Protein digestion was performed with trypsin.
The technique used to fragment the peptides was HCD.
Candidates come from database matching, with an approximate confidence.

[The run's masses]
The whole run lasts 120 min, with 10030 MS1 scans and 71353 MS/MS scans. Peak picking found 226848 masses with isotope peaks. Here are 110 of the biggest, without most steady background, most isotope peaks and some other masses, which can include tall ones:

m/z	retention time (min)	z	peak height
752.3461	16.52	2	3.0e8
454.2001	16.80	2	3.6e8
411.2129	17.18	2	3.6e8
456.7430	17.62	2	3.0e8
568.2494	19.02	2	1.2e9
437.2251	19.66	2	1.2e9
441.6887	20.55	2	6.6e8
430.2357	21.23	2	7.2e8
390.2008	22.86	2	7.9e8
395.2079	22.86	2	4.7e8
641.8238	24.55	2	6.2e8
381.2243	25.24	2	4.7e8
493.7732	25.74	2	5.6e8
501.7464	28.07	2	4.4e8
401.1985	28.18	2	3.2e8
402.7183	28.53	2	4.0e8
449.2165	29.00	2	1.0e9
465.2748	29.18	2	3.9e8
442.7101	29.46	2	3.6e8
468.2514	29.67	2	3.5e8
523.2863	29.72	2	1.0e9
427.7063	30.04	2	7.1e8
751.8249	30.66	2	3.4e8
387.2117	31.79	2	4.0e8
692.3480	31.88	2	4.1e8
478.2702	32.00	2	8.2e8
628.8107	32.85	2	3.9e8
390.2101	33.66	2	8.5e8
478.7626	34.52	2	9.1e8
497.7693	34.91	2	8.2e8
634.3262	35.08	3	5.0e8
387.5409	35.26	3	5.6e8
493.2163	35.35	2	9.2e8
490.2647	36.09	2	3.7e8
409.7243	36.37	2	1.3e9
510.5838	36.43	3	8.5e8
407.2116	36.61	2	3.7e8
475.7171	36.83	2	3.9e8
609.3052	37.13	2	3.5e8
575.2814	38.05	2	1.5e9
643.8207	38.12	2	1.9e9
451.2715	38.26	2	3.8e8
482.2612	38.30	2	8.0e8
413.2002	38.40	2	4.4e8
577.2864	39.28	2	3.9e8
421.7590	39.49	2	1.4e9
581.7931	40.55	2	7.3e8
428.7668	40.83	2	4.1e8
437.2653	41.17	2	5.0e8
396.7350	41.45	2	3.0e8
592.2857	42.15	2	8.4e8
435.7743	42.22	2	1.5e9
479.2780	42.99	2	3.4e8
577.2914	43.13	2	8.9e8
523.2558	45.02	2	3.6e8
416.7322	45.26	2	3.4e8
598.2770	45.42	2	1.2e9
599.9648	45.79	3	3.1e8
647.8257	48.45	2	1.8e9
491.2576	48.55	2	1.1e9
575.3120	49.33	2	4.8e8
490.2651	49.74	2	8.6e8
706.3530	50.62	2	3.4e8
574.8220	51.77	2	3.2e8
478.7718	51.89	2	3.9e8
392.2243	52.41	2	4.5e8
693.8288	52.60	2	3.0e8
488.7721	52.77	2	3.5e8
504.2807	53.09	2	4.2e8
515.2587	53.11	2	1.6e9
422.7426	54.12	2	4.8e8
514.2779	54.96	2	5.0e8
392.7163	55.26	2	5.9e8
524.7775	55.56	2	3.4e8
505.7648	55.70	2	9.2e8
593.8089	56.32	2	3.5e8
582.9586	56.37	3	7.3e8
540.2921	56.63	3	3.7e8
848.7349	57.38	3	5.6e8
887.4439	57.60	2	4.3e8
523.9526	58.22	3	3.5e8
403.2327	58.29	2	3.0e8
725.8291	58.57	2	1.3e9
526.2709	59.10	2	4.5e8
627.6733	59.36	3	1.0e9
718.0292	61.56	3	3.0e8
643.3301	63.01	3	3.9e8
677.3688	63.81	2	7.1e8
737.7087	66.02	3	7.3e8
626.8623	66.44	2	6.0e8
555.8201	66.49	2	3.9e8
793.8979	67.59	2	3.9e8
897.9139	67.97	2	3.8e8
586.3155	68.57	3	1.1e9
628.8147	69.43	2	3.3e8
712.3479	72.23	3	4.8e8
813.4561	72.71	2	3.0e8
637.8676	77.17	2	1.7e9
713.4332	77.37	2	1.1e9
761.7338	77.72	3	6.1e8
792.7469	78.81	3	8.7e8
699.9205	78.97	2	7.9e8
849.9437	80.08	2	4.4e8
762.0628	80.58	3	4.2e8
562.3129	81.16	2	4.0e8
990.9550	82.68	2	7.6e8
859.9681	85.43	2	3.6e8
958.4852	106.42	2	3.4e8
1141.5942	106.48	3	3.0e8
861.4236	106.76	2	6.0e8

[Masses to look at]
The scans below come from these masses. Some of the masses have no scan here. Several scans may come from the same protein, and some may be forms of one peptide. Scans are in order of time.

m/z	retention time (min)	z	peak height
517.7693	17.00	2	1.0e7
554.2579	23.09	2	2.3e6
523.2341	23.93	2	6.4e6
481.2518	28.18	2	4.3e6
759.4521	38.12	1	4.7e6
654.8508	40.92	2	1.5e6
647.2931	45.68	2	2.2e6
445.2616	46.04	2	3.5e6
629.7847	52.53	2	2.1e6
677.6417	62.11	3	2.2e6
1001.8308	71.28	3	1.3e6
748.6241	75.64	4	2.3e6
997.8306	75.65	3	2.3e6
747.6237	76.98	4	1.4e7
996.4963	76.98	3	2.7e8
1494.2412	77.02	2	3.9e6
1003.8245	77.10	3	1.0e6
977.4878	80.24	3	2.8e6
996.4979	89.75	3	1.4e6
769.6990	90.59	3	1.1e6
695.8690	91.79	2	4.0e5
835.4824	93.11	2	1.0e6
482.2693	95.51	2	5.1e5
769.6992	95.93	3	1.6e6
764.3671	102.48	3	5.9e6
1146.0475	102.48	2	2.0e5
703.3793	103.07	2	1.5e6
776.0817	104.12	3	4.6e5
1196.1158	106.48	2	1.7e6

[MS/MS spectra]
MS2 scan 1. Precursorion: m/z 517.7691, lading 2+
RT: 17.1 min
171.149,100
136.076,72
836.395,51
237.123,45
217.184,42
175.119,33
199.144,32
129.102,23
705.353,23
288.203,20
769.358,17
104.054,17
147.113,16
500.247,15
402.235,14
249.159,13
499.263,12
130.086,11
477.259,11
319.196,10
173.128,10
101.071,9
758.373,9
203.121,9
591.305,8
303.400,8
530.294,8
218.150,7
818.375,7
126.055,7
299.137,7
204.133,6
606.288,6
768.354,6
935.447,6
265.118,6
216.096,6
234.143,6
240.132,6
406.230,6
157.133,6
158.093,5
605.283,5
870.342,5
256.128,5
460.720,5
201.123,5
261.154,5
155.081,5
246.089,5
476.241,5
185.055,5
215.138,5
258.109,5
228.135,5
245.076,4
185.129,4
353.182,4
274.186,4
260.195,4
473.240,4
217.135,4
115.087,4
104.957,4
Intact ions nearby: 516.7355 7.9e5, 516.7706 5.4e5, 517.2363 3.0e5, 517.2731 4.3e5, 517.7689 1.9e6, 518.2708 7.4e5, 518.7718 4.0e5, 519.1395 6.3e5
Match: VVMDRETGK (prob. 0.70); or another sequence or form (prob. 0.30)
Matched peaks: immonium M at 104.054 | y_1-H2O at 129.102 | y_1-NH3 at 130.086 | y_1 at 147.113 | a_2 at 171.149 | b_2 at 199.144 | y_2 at 204.133 | y_6²⁺ at 353.182 | y_6 at 705.353 | y_7-H2O at 818.375 | y_7 at 836.395 | y_8 at 935.447

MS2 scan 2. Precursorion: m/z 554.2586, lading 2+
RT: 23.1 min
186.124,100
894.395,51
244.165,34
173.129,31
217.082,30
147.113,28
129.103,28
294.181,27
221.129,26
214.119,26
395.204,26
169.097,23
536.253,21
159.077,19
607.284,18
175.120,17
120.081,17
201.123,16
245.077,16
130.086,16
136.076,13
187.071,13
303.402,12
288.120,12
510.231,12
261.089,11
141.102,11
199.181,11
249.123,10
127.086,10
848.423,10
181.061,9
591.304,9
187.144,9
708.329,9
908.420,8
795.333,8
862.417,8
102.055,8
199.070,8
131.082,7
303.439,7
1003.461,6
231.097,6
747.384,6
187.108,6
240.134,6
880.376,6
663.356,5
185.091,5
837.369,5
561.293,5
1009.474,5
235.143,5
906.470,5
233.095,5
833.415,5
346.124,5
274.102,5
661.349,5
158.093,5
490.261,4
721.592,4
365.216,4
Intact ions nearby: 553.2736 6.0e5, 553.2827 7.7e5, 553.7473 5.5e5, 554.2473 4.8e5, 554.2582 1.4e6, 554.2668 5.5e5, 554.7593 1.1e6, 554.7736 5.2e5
Match: NVGETPN[+0.9840]GYR (prob. 0.99)
Matched peaks: immonium E at 102.055 | immonium Y at 136.076 | y_1-NH3 at 158.093 | y_1 at 175.120 | a_2 at 186.124 | b_2 at 214.119 | int. GET at 288.120 | y_3 at 395.204 | y_4 at 510.231 | y_5 at 607.284 | y_6 at 708.329 | y_7 at 837.369 | y_8 at 894.395

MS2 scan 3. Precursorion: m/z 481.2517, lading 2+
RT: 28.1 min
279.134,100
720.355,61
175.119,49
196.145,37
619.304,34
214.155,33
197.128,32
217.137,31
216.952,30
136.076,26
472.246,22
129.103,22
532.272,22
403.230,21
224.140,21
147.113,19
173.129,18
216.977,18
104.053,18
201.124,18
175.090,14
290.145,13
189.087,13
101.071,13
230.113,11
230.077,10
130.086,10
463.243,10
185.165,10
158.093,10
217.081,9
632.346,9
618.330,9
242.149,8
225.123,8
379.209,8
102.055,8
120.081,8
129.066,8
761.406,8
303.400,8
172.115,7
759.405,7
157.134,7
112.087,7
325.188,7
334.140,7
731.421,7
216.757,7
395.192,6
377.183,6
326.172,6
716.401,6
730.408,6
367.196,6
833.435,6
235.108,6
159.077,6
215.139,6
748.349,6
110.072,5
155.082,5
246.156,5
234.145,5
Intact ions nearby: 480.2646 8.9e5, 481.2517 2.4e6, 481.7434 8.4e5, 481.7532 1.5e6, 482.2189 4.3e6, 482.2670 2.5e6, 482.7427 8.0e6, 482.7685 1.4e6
Match: QLTELSDR (prob. 0.99)
Matched peaks: a_1 at 101.071 | immonium E at 102.055 | immonium R-NH3 at 112.087 | y_1-NH3 at 158.093 | y_1 at 175.119 | a_2 at 214.155 | b_2-H2O at 224.140 | b_2-NH3 at 225.123 | b_2 at 242.149 | y_2 at 290.145 | b_3-H2O at 325.188 | b_3-NH3 at 326.172 | y_3 at 377.183 | b_4 at 472.246 | y_5 at 619.304 | y_6 at 720.355 | y_7 at 833.435

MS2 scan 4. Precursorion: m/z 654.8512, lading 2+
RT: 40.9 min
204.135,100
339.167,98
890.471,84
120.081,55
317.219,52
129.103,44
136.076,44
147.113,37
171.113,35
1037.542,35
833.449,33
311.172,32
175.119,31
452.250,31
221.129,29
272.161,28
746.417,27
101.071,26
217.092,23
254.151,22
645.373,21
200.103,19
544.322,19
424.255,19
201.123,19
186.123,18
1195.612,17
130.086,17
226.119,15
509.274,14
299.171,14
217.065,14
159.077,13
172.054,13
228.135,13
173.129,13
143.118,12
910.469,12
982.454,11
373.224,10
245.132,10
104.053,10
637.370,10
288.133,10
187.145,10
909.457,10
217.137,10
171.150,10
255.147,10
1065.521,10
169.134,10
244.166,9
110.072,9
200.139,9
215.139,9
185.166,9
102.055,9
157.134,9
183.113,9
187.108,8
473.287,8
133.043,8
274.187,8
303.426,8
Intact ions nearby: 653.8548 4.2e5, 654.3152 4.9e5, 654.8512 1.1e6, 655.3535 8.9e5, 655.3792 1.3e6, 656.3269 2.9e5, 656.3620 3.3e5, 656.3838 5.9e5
Match: IGTFGSTTAQAVR (prob. 0.99)
Matched peaks: immonium Q at 101.071 | immonium F at 120.081 | a_2 at 143.118 | b_2 at 171.113 | y_1 at 175.119 | a_3 at 244.166 | b_3-H2O at 254.151 | b_3 at 272.161 | y_2 at 274.187 | int. QAV at 299.171 | y_4 at 473.287 | y_5 at 544.322 | y_6 at 645.373 | y_7 at 746.417 | y_8 at 833.449 | y_9 at 890.471 | y_10 at 1037.542 | y_12 at 1195.612

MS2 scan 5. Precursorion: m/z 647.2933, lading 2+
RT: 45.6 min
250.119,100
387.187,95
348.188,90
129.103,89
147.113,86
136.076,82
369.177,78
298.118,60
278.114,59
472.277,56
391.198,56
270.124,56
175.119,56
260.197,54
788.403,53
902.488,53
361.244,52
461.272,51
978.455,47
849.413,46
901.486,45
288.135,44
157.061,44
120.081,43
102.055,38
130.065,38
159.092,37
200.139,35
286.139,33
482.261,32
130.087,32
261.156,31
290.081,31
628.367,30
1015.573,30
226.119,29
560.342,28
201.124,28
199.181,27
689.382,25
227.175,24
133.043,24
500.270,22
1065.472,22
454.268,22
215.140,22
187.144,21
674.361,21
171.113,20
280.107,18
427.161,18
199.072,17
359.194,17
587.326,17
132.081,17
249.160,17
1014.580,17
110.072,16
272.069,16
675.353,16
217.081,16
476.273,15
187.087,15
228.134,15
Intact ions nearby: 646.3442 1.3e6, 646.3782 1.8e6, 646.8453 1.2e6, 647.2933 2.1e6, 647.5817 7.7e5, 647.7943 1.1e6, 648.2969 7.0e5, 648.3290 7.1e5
Match: EWEC[+57.0215]EVISNK (prob. 0.99)
Matched peaks: a_1 at 102.055 | y_1-H2O at 129.103 | y_1-NH3 at 130.087 | immonium C(cam) at 133.043 | y_1 at 147.113 | immonium W at 159.092 | y_2 at 261.156 | a_2 at 288.135 | b_2-H2O at 298.118 | y_3 at 348.188 | b_3-H2O at 427.161 | y_4 at 461.272 | y_5 at 560.342 | y_6 at 689.382 | y_7 at 849.413 | y_8 at 978.455

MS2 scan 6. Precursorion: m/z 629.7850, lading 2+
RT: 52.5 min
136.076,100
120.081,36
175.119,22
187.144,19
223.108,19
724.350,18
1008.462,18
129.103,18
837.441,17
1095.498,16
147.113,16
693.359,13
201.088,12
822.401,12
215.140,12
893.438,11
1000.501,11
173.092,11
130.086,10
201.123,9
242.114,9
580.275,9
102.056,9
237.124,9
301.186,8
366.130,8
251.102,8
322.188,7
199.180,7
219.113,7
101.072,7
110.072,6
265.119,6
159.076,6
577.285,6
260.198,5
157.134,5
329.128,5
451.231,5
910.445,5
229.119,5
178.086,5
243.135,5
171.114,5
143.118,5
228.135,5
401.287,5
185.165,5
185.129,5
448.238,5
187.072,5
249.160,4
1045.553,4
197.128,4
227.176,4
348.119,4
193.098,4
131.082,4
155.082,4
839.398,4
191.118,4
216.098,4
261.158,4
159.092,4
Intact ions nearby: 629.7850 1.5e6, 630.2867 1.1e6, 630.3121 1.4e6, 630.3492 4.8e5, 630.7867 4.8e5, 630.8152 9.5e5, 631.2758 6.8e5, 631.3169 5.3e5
Match: YSDAELEEFR (prob. 0.99)
Matched peaks: immonium E at 102.056 | immonium F at 120.081 | immonium Y at 136.076 | int. AE-CO at 173.092 | y_1 at 175.119 | int. DA at 187.072 | int. AE at 201.088 | int. EL-CO at 215.140 | a_2 at 223.108 | int. EL at 243.135 | b_2 at 251.102 | y_2 at 322.188 | b_3-H2O at 348.119 | b_3 at 366.130 | y_3 at 451.231 | y_4 at 580.275 | y_5 at 693.359 | y_6 at 822.401 | y_7 at 893.438 | y_8 at 1008.462 | y_9 at 1095.498
Further peaks fit a co-eluting peptide: ASTYLFEATEK [z=2] - y_1 at 147.113 | b_2 at 159.076 | y_4 at 448.238 | y_5 at 577.285 | y_6 at 724.350 | y_7 at 837.441 | y_8 at 1000.501

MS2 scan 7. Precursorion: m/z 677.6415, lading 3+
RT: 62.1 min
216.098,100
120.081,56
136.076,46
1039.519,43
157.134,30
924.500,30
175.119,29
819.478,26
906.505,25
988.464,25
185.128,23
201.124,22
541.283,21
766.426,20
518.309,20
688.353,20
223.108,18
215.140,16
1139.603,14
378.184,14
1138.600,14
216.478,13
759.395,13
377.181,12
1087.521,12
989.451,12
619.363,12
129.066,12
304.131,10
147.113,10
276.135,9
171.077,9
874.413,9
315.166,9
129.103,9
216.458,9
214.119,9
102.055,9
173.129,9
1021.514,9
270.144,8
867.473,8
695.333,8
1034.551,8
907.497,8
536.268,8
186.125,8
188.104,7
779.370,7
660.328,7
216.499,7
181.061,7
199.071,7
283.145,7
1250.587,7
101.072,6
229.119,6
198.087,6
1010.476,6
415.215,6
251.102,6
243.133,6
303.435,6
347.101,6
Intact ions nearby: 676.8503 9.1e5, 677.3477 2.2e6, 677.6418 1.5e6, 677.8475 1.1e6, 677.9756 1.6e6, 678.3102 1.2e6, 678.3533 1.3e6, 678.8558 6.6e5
Match: LASYADC[+57.0215]YVNDAFGTAHR (prob. 0.99)
Matched peaks: immonium F at 120.081 | immonium Y at 136.076 | a_2 at 157.134 | y_1 at 175.119 | b_2 at 185.128 | int. AFG at 276.135 | int. ADC[+57.0215] at 347.101 | int. YVN at 377.181 | y_5 at 541.283 | y_6 at 688.353 | y_7 at 759.395 | y_8 at 874.413 | y_9 at 988.464 | y_10 at 1087.521 | y_11 at 1250.587

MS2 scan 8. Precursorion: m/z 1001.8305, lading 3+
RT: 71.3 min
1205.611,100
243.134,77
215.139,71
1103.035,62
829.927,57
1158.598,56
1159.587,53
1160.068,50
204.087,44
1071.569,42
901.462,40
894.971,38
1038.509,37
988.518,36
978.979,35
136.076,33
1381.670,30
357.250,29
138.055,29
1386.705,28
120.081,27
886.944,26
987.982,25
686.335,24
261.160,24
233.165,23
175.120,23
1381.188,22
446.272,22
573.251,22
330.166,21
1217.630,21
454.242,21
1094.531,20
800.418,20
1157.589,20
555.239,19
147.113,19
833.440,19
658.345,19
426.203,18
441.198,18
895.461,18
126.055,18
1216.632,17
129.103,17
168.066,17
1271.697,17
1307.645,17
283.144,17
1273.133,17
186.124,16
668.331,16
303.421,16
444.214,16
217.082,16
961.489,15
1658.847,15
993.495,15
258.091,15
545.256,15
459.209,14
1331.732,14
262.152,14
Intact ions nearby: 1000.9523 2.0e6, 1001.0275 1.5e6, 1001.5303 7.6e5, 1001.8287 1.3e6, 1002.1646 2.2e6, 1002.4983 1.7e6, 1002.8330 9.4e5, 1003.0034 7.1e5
Match: IESEGGLIETW[+15.9949]NPNNKPFQC[+57.0215]AGVALSR (prob. 0.90)
Matched peaks: immonium F at 120.081 | y_1 at 175.120 | a_2 at 215.139 | int. ES at 217.082 | b_2 at 243.134 | y_2 at 262.152 | b_3 at 330.166 | b_4-H2O at 441.198 | y_4 at 446.272 | int. PNNK at 454.242 | b_4 at 459.209 | a_6 at 545.256 | b_6-H2O at 555.239 | b_6 at 573.251 | y_12-H2O²⁺ at 658.345 | b_7-H2O at 668.331 | b_7 at 686.335 | y_15²⁺ at 829.927 | y_8 at 833.440 | y_16²⁺ at 886.944 | y_9 at 961.489 | y_17-H2O²⁺ at 978.979 | y_17²⁺ at 987.982 | y_18²⁺ at 1038.509 | y_19²⁺ at 1103.035 | y_11 at 1205.611 | y_23²⁺ at 1273.133 | y_25²⁺ at 1381.188 | y_15 at 1658.847

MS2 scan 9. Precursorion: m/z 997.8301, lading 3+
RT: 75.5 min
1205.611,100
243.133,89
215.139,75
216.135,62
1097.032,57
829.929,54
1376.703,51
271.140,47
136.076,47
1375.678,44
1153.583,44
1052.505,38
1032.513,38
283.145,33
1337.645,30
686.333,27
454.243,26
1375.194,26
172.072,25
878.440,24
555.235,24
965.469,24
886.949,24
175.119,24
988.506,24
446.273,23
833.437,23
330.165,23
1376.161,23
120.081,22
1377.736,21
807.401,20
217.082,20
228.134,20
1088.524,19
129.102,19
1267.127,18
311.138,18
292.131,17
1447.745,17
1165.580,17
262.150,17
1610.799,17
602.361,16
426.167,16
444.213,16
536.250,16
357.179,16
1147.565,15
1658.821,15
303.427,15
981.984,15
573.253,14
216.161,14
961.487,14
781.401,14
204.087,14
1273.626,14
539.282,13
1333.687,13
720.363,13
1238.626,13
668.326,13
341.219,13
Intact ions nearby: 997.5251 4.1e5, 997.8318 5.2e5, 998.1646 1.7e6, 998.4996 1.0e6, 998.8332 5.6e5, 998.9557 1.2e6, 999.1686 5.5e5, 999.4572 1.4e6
Against scan 8, the neutral mass is about 12.00 Da lighter. The peaks in common include that scan's y_2, y_4, y_8, y_9, y_11, y_15, y_15²⁺ and y_16²⁺. Moved by the same mass, divided by the ion's charge: that scan's y_17²⁺ to 981.984, y_18²⁺ to 1032.513, y_19²⁺ to 1097.032, y_23²⁺ to 1267.127, y_25²⁺ to 1375.194.
Match: IESEGGLIETW[+3.9949]NPNNKPFQC[+57.0215]AGVALSR (prob. 0.90)
Matched peaks: immonium F at 120.081 | y_1 at 175.119 | a_2 at 215.139 | int. ES at 217.082 | int. GGL at 228.134 | b_2 at 243.133 | y_2 at 262.150 | int. TW[+3.9949] at 292.131 | b_3 at 330.165 | int. GGLI at 341.219 | int. EGGL at 357.179 | y_4 at 446.273 | int. PNNK at 454.243 | b_6-H2O at 555.235 | b_6 at 573.253 | y_6 at 602.361 | b_7-H2O at 668.326 | b_7 at 686.333 | y_14²⁺ at 781.401 | y_15²⁺ at 829.929 | y_8 at 833.437 | y_16-NH3²⁺ at 878.440 | y_16²⁺ at 886.949 | y_9 at 961.487 | y_17²⁺ at 981.984 | y_18²⁺ at 1032.513 | y_19-NH3²⁺ at 1088.524 | y_19²⁺ at 1097.032 | y_20²⁺ at 1153.583 | y_11 at 1205.611 | y_22²⁺ at 1238.626 | y_23²⁺ at 1267.127 | b_23²⁺ at 1273.626 | y_12 at 1333.687 | y_25²⁺ at 1375.194 | y_13 at 1447.745 | y_15 at 1658.821

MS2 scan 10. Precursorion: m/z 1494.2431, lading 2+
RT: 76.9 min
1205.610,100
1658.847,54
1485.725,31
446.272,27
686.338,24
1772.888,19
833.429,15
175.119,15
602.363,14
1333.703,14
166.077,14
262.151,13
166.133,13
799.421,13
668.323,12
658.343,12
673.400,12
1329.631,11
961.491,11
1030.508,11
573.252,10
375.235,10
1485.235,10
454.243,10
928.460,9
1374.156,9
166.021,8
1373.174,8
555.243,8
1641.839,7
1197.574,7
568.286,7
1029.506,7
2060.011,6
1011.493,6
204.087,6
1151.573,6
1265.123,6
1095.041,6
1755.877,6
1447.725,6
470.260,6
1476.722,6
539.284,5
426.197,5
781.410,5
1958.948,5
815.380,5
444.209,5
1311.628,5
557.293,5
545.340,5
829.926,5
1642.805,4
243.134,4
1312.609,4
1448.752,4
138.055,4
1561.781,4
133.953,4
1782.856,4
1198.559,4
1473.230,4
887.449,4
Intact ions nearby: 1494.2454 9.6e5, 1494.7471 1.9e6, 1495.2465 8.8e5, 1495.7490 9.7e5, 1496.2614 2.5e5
Against scan 9, the neutral mass is about 4.00 Da lighter. The peaks in common include scan 9's y_4, y_6, y_8, y_9, y_11, y_12, y_15 and y_15²⁺. Moved by the same mass, divided by the ion's charge: scan 9's y_18²⁺ to 1030.508, y_19²⁺ to 1095.041, y_20²⁺ to 1151.573, y_25²⁺ to 1373.174.
Match: IESEGGLIETWNPNNKPFQC[+57.0215]AGVALSR (prob. 0.99)
Matched peaks: y_1 at 175.119 | b_2 at 243.134 | y_2 at 262.151 | y_3 at 375.235 | y_4 at 446.272 | int. PNNK at 454.243 | y_5 at 545.340 | b_6-H2O at 555.243 | b_6 at 573.252 | y_6 at 602.363 | a_7 at 658.343 | b_7-H2O at 668.323 | y_7 at 673.400 | b_7 at 686.338 | b_8 at 799.421 | y_15²⁺ at 829.926 | y_8 at 833.429 | b_9 at 928.460 | y_9 at 961.491 | b_10-H2O at 1011.493 | b_10 at 1029.506 | y_18²⁺ at 1030.508 | y_19²⁺ at 1095.041 | y_20²⁺ at 1151.573 | b_11-H2O at 1197.574 | y_11 at 1205.610 | b_12-H2O at 1311.628 | b_12-NH3 at 1312.609 | b_12 at 1329.631 | y_12 at 1333.703 | y_25²⁺ at 1373.174 | precursor-H2O²⁺ at 1485.235 | precursor-NH3²⁺ at 1485.725 | y_14 at 1561.781 | y_15 at 1658.847 | y_16 at 1772.888 | b_16 at 1782.856 | y_17 at 1958.948 | y_18 at 2060.011

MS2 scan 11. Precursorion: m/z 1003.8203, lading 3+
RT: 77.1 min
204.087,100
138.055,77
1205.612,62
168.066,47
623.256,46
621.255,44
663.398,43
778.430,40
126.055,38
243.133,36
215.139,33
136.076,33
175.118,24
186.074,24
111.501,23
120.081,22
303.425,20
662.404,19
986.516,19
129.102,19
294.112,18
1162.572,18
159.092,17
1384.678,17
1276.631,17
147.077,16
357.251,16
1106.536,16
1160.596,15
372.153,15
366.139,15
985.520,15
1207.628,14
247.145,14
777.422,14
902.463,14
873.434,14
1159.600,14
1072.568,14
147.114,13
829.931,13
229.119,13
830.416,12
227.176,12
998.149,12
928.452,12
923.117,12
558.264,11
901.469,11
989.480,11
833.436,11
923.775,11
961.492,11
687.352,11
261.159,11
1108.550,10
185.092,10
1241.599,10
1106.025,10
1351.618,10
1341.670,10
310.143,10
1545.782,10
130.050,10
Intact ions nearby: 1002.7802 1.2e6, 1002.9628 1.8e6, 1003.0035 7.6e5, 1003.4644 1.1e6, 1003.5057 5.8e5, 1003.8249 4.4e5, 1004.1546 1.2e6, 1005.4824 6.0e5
Match: IESEGGLIETWNPNNKPFQC[+57.0215]AGVALSR with a sodium ion in place of a proton (+21.982 Da); the site is not settled (prob. 0.40); or another sequence or form (prob. 0.60)
Matched peaks: immonium F at 120.081 | immonium W at 159.092 | y_1 at 175.118 | a_2 at 215.139 | b_2 at 243.133 | y_15²⁺ at 829.931 | y_8 at 833.436 | y_25³⁺ at 923.117 | y_9 at 961.492 | precursor-NH3³⁺ at 998.149 | y_19²⁺ at 1106.025 | y_19²⁺+i at 1106.536 | y_10 at 1108.550 | y_20²⁺ at 1162.572 | y_11 at 1205.612 | b_12 at 1351.618

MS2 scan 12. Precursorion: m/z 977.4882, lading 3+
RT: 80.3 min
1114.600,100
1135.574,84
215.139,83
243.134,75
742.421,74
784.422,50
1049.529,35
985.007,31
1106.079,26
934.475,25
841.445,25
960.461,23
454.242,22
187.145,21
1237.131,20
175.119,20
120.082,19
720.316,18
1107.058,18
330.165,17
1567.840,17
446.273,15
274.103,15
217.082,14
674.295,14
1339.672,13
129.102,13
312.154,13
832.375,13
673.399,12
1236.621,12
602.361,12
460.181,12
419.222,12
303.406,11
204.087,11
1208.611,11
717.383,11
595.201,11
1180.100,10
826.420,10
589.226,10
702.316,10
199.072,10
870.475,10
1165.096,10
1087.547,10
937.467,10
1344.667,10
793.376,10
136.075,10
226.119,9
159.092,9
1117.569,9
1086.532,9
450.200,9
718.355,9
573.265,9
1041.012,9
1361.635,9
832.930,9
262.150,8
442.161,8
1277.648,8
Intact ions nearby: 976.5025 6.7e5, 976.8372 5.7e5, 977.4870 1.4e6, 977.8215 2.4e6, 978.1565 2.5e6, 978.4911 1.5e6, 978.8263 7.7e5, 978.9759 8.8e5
Relative to scan 10, the neutral mass is about 57.03 Da lighter. Recurring here: scan 10's b_2, y_1, y_2, y_4, y_6 and y_7. Moved by the same mass, divided by the ion's charge: that scan's y_25²⁺ to 1344.667.
Match: IESEGGLIETWNPNNKPFQCAGVALSR (prob. 0.90)
Matched peaks: immonium F at 120.082 | immonium W at 159.092 | y_1 at 175.119 | a_2 at 215.139 | b_2 at 243.134 | y_2 at 262.150 | int. SEG at 274.103 | b_3-H2O at 312.154 | b_3 at 330.165 | y_4 at 446.273 | int. PNNK at 454.242 | y_6 at 602.361 | y_7 at 673.399 | y_23²⁺ at 1236.621 | y_23²⁺+i at 1237.131 | y_25²⁺ at 1344.667

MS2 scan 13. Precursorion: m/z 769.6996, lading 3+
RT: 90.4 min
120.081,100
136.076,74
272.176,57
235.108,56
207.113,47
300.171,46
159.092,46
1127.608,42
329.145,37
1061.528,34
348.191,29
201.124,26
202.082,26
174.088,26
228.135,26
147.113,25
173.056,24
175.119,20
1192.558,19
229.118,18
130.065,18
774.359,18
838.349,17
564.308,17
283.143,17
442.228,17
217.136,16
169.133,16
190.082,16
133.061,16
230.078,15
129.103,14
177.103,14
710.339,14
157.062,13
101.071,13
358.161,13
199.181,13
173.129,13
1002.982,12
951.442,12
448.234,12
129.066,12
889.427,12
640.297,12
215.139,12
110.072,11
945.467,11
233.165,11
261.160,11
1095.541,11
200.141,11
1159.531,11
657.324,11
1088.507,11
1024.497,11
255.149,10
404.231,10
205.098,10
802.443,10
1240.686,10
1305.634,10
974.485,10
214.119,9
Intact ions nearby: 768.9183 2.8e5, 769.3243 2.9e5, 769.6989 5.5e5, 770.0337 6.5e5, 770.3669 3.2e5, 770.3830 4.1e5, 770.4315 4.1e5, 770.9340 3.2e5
Match: NSTDLEDIFIAHIAGM[+15.9949]DAMAR (prob. 0.95)
Matched peaks: immonium H at 110.072 | immonium F at 120.081 | a_2 at 174.088 | y_1 at 175.119 | b_2 at 202.082 | int. DLE at 358.161 | y_4 at 448.234 | y_13²⁺ at 710.339 | y_8-CH4SO at 774.359 | y_8 at 838.349 | y_17²⁺ at 945.467 | y_9 at 951.442 | y_18²⁺ at 1002.982 | y_10-CH4SO at 1024.497 | y_10 at 1088.507 | y_11-CH4SO at 1095.541 | y_11 at 1159.531

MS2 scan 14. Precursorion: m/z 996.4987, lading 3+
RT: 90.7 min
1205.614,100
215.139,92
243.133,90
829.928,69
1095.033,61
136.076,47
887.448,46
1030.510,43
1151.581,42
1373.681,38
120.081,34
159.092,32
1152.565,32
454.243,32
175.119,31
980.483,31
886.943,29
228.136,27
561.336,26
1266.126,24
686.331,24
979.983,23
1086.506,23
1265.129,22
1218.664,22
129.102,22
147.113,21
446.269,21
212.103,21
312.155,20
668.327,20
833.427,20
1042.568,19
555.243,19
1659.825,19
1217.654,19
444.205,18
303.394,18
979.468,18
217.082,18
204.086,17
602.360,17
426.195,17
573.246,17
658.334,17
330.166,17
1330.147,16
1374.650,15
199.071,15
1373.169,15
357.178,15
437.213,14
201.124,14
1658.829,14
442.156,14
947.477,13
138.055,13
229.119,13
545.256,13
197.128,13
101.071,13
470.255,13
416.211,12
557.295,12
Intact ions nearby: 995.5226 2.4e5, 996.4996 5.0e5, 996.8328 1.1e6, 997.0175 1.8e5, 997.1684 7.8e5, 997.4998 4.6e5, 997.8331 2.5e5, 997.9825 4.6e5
Same neutral mass as scan 10, in a different charge state, but 14 min later. Recurring here: that scan's y_8, y_11, y_15, y_15²⁺, y_18²⁺, y_19²⁺, y_20²⁺ and y_25²⁺.
Match: IESEGGLIETWNPNNKPFQC[+57.0215]AGVALSR (prob. 0.99)
Matched peaks: immonium Q at 101.071 | immonium F at 120.081 | immonium W at 159.092 | y_1 at 175.119 | int. ES-H2O at 199.071 | int. LS at 201.124 | int. NP at 212.103 | a_2 at 215.139 | int. ES at 217.082 | int. GGL at 228.136 | b_2 at 243.133 | b_3-H2O at 312.155 | b_3 at 330.166 | int. EGGL at 357.178 | y_4 at 446.269 | int. PNNK at 454.243 | a_6 at 545.256 | b_6-H2O at 555.243 | b_6 at 573.246 | y_6 at 602.360 | a_7 at 658.334 | b_7-H2O at 668.327 | b_7 at 686.331 | y_15²⁺ at 829.928 | y_8 at 833.427 | y_16²⁺ at 886.943 | y_16²⁺+i at 887.448 | y_17²⁺ at 979.983 | y_17²⁺+i at 980.483 | y_18²⁺ at 1030.510 | y_19-NH3²⁺ at 1086.506 | y_19²⁺ at 1095.033 | y_20²⁺ at 1151.581 | y_11 at 1205.614 | y_23²⁺ at 1265.129 | y_25²⁺ at 1373.169 | y_25²⁺+i at 1373.681 | y_15 at 1658.829 | y_15+i at 1659.825

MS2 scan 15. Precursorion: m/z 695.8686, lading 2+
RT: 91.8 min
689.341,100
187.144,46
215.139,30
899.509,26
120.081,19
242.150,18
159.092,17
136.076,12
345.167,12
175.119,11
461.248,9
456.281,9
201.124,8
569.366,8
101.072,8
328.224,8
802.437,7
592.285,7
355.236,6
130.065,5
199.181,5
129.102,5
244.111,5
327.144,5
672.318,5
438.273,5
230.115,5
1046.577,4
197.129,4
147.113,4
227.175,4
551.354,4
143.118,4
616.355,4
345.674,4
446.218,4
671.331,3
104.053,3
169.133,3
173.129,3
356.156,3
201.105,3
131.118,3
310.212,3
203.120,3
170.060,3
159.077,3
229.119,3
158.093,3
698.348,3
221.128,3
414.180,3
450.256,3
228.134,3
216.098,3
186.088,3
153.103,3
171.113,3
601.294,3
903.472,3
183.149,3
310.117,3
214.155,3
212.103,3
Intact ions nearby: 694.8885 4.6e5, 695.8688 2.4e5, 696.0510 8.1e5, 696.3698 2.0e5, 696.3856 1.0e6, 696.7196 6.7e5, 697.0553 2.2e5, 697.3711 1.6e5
Match: WGTFPSVALAWR (prob. 0.70); or another sequence or form (prob. 0.30)
Matched peaks: immonium F at 120.081 | y_1-NH3 at 158.093 | immonium W at 159.092 | y_1 at 175.119 | b_2 at 244.111 | b_3-H2O at 327.144 | y_8²⁺ at 450.256 | y_5 at 616.355 | y_8 at 899.509 | y_9 at 1046.577

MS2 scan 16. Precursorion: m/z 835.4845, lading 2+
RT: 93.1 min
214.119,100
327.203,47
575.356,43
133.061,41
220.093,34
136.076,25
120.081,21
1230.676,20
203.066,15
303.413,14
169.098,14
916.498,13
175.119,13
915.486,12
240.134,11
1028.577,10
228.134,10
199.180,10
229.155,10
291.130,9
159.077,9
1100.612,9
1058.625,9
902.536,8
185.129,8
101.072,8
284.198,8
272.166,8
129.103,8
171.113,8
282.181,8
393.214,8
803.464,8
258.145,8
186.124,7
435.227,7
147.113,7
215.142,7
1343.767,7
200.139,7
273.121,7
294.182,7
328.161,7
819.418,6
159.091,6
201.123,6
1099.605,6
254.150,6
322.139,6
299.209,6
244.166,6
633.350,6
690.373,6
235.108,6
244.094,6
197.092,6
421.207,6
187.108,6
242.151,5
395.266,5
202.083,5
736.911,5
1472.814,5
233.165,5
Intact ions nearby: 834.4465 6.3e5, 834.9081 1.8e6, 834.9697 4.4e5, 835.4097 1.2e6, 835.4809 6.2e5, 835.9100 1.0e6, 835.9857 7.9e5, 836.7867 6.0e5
Match: VNIIGN[+0.9840]GVVLDPALFK (prob. 0.98)
Matched peaks: immonium F at 120.081 | y_1-H2O at 129.103 | y_1 at 147.113 | a_2 at 186.124 | b_2-NH3 at 197.092 | b_2 at 214.119 | int. PAL at 282.181 | int. IIG at 284.198 | y_2 at 294.182 | a_3 at 299.209 | b_3 at 327.203 | y_5 at 575.356 | y_7 at 803.464 | y_8 at 902.536 | y_10 at 1058.625 | y_12 at 1230.676 | y_13 at 1343.767

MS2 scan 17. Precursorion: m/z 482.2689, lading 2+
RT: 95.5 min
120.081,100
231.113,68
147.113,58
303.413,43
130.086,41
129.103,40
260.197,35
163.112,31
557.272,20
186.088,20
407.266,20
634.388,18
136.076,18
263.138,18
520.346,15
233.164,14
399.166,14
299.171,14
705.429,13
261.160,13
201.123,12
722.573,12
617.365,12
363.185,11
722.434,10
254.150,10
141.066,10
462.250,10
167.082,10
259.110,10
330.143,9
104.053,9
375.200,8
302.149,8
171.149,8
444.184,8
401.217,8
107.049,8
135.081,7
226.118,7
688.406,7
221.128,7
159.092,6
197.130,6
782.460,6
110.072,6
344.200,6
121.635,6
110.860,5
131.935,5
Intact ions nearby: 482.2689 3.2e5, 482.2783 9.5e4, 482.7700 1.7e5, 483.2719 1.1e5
Match: SGQGNIFIK (prob. 0.98)
Matched peaks: immonium F at 120.081 | y_1-H2O at 129.103 | y_1-NH3 at 130.086 | y_1 at 147.113 | y_2 at 260.197 | b_4 at 330.143 | int. NIF at 375.200 | y_3 at 407.266 | b_5 at 444.184 | y_4 at 520.346 | b_6 at 557.272 | y_5-NH3 at 617.365 | y_5 at 634.388

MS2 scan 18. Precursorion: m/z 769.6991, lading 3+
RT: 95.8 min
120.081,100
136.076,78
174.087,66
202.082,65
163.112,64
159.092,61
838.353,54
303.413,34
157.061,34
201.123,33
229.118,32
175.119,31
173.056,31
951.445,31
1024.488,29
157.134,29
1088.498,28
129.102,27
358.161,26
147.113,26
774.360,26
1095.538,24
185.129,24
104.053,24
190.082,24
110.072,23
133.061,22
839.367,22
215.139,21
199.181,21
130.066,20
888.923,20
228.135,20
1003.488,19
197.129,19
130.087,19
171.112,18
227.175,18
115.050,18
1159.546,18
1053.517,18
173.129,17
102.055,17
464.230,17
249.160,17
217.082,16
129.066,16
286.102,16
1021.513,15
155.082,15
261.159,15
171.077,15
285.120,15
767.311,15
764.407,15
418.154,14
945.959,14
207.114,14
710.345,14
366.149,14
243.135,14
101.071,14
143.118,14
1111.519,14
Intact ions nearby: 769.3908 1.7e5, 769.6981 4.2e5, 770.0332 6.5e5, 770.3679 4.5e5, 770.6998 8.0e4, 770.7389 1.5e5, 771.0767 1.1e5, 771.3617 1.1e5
Same precursor as scan 13, but 5 min later. A modification may sit on another residue here, which would move the fragments between the two sites. Shared peaks include that scan's b_2, y_1, y_8, y_9, y_10, y_11 and y_13²⁺.
Match: NSTDLEDIFIAHIAGMDAM[+15.9949]AR (prob. 0.90); or NSTDLEDIFIAHIAGM[+15.9949]DAMAR (prob. 0.05)
These differ only in where the modification sits.
Matched peaks for the leading candidate: immonium E at 102.055 | immonium M at 104.053 | immonium H at 110.072 | immonium F at 120.081 | a_2 at 174.087 | y_1 at 175.119 | b_2 at 202.082 | b_3-H2O at 285.120 | b_3-NH3 at 286.102 | int. DLE at 358.161 | b_4 at 418.154 | y_4 at 464.230 | y_13²⁺ at 710.345 | y_7 at 767.311 | y_8-CH4SO at 774.360 | y_8 at 838.353 | y_16²⁺ at 888.923 | y_9 at 951.445 | y_19²⁺ at 1053.517 | y_10 at 1088.498 | y_11-CH4SO at 1095.538 | y_11 at 1159.546

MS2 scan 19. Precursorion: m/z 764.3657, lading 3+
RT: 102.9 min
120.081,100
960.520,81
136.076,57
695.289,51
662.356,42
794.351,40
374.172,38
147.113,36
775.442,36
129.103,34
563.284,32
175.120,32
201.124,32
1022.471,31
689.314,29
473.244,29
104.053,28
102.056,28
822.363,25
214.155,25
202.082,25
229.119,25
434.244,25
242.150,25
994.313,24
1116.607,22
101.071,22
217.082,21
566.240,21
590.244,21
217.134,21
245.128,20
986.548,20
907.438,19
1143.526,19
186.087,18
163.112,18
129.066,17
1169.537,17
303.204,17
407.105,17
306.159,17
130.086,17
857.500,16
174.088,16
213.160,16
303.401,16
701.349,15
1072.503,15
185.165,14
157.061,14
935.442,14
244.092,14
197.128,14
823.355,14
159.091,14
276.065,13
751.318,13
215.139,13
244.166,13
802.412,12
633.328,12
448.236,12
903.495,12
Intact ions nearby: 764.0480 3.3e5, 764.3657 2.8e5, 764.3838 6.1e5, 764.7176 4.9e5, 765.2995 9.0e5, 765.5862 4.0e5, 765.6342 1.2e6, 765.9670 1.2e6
Against scan 18, the neutral mass is about 16.00 Da lighter. Recurring here: scan 18's b_2 and y_1. Shifted by that mass: scan 18's y_4 to 448.236, y_7 to 751.318, y_8 to 822.363, y_9 to 935.442, y_10 to 1072.503.
Match: NSTDLEDIFIAHIAGMDAMAR (prob. 0.90)
Matched peaks: immonium E at 102.056 | immonium M at 104.053 | immonium F at 120.081 | a_2 at 174.088 | y_1 at 175.120 | b_2 at 202.082 | y_4 at 448.236 | y_7 at 751.318 | y_8 at 822.363 | y_9 at 935.442 | y_10 at 1072.503 | y_11 at 1143.526

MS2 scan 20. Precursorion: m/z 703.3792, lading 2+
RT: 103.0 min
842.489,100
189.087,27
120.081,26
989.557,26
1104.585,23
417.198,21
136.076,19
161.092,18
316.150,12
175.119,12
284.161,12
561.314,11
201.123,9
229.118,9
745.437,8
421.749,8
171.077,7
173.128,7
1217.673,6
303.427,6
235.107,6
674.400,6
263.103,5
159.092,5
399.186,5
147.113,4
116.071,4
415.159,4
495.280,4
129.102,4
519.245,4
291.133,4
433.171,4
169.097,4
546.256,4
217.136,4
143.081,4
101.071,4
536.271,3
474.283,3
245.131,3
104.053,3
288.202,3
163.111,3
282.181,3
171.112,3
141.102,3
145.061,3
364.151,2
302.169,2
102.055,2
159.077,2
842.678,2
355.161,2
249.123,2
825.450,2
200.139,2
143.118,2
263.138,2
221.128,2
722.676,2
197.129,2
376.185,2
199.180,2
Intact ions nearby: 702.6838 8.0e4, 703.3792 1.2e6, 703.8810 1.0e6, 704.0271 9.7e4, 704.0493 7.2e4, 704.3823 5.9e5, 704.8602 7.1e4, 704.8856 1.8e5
Match: TSLDFPALSWLR (prob. 0.99)
Matched peaks: immonium F at 120.081 | int. PA-CO at 141.102 | immonium W at 159.092 | a_2 at 161.092 | int. PA at 169.097 | b_2-H2O at 171.077 | int. SL-CO at 173.128 | y_1 at 175.119 | b_2 at 189.087 | int. SL at 201.123 | int. FP-CO at 217.136 | int. LD at 229.118 | int. DF-CO at 235.107 | int. FP at 245.131 | int. DF at 263.103 | int. PAL at 282.181 | b_3-H2O at 284.161 | y_2 at 288.202 | b_3 at 302.169 | int. SLD at 316.150 | int. LDF at 376.185 | b_4-H2O at 399.186 | b_4 at 417.198 | y_7²⁺ at 421.749 | y_3 at 474.283 | y_8²⁺ at 495.280 | b_5-H2O at 546.256 | y_4 at 561.314 | y_5 at 674.400 | y_6 at 745.437 | y_7 at 842.489 | y_8 at 989.557 | y_9 at 1104.585 | y_10 at 1217.673

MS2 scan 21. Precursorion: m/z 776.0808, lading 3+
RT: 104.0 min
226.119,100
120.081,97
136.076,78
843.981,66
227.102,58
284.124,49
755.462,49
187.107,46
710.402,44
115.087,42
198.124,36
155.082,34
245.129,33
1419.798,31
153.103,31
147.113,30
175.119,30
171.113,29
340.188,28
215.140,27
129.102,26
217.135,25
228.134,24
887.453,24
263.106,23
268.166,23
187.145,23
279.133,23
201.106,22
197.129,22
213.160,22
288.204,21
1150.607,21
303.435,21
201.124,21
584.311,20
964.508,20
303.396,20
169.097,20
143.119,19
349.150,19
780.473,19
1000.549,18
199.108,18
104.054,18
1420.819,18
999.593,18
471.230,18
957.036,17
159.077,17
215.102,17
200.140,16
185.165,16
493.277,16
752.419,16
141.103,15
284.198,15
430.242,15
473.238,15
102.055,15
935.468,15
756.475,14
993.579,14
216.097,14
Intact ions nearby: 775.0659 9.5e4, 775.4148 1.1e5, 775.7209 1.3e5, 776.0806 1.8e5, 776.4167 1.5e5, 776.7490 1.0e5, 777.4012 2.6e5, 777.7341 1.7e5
Match: GEPMPQPGIPESLNVLLHELR (prob. 0.90)
Matched peaks: immonium E at 102.055 | immonium M at 104.054 | a_2 at 159.077 | y_1 at 175.119 | b_3 at 284.124 | y_2 at 288.204 | y_12²⁺ at 710.402 | y_6 at 780.473 | y_15²⁺ at 843.981 | y_8 at 993.579 | y_12 at 1419.798

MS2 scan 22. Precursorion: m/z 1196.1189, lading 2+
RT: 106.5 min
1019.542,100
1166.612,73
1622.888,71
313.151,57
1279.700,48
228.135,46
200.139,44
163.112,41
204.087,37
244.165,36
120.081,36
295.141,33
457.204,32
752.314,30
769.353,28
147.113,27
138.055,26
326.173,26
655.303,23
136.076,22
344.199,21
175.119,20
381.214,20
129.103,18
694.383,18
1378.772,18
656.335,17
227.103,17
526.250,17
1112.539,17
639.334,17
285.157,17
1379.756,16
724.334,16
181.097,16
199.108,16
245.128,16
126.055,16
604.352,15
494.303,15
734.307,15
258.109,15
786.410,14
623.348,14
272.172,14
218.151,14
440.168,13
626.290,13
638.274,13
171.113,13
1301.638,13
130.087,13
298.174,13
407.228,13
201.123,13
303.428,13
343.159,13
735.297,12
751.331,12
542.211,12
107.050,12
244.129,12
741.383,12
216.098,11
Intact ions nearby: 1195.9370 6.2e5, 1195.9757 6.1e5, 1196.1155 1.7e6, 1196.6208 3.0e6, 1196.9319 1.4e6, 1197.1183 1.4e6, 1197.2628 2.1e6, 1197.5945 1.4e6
Match: NLGGDPVN[+0.9840]PFVIFPEVAELYAK with an M+1 precursor (prob. 0.90)
Matched peaks: immonium F at 120.081 | y_1-H2O at 129.103 | y_1-NH3 at 130.087 | immonium Y at 136.076 | y_1 at 147.113 | int. LG at 171.113 | int. PE-CO at 199.108 | a_2 at 200.139 | y_2-NH3 at 201.123 | y_2 at 218.151 | int. PE at 227.103 | b_2 at 228.135 | int. PF at 245.128 | b_3 at 285.157 | int. PEV at 326.173 | int. PFV at 344.199 | y_3 at 381.214 | b_5 at 457.204 | y_4 at 494.303 | int. PEVAE at 526.250 | int. PFVIF at 604.352 | y_5 at 623.348 | int. PEVAEL at 639.334 | y_6 at 694.383 | b_8-NH3 at 751.331 | y_9 at 1019.542 | y_10 at 1166.612 | y_11 at 1279.700 | y_12 at 1378.772 | y_14 at 1622.888

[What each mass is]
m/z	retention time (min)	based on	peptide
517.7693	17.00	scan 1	VVMDRETGK (uncertain)
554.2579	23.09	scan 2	NVGETPN[+0.9840]GYR
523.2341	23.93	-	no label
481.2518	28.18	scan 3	QLTELSDR
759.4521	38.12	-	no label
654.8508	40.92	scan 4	IGTFGSTTAQAVR
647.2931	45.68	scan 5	EWEC[+57.0215]EVISNK
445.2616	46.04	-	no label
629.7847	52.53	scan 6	YSDAELEEFR
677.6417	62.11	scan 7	LASYADC[+57.0215]YVNDAFGTAHR
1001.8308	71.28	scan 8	IESEGGLIETW[+15.9949]NPNNKPFQC[+57.0215]AGVALSR
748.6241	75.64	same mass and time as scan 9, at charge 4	IESEGGLIETW[+3.9949]NPNNKPFQC[+57.0215]AGVALSR
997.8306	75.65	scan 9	IESEGGLIETW[+3.9949]NPNNKPFQC[+57.0215]AGVALSR
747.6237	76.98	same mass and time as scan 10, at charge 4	IESEGGLIETWNPNNKPFQC[+57.0215]AGVALSR
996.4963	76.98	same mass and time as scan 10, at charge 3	IESEGGLIETWNPNNKPFQC[+57.0215]AGVALSR
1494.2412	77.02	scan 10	IESEGGLIETWNPNNKPFQC[+57.0215]AGVALSR
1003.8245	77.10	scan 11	IESEGGLIETWNPNNKPFQC[+57.0215]AGVALSR with a sodium ion in place of a proton (+21.982 Da); the site is not settled (only a guess)
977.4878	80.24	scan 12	IESEGGLIETWNPNNKPFQCAGVALSR
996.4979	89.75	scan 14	IESEGGLIETWNPNNKPFQC[+57.0215]AGVALSR
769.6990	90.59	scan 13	NSTDLEDIFIAHIAGM[+15.9949]DAMAR
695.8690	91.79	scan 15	WGTFPSVALAWR (uncertain)
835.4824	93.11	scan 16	VNIIGN[+0.9840]GVVLDPALFK
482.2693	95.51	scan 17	SGQGNIFIK
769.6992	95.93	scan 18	NSTDLEDIFIAHIAGMDAM[+15.9949]AR (site uncertain)
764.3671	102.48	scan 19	NSTDLEDIFIAHIAGMDAMAR
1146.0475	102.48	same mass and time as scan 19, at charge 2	NSTDLEDIFIAHIAGMDAMAR
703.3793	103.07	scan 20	TSLDFPALSWLR
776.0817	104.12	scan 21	GEPMPQPGIPESLNVLLHELR
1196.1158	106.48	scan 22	NLGGDPVN[+0.9840]PFVIFPEVAELYAK with an M+1 precursor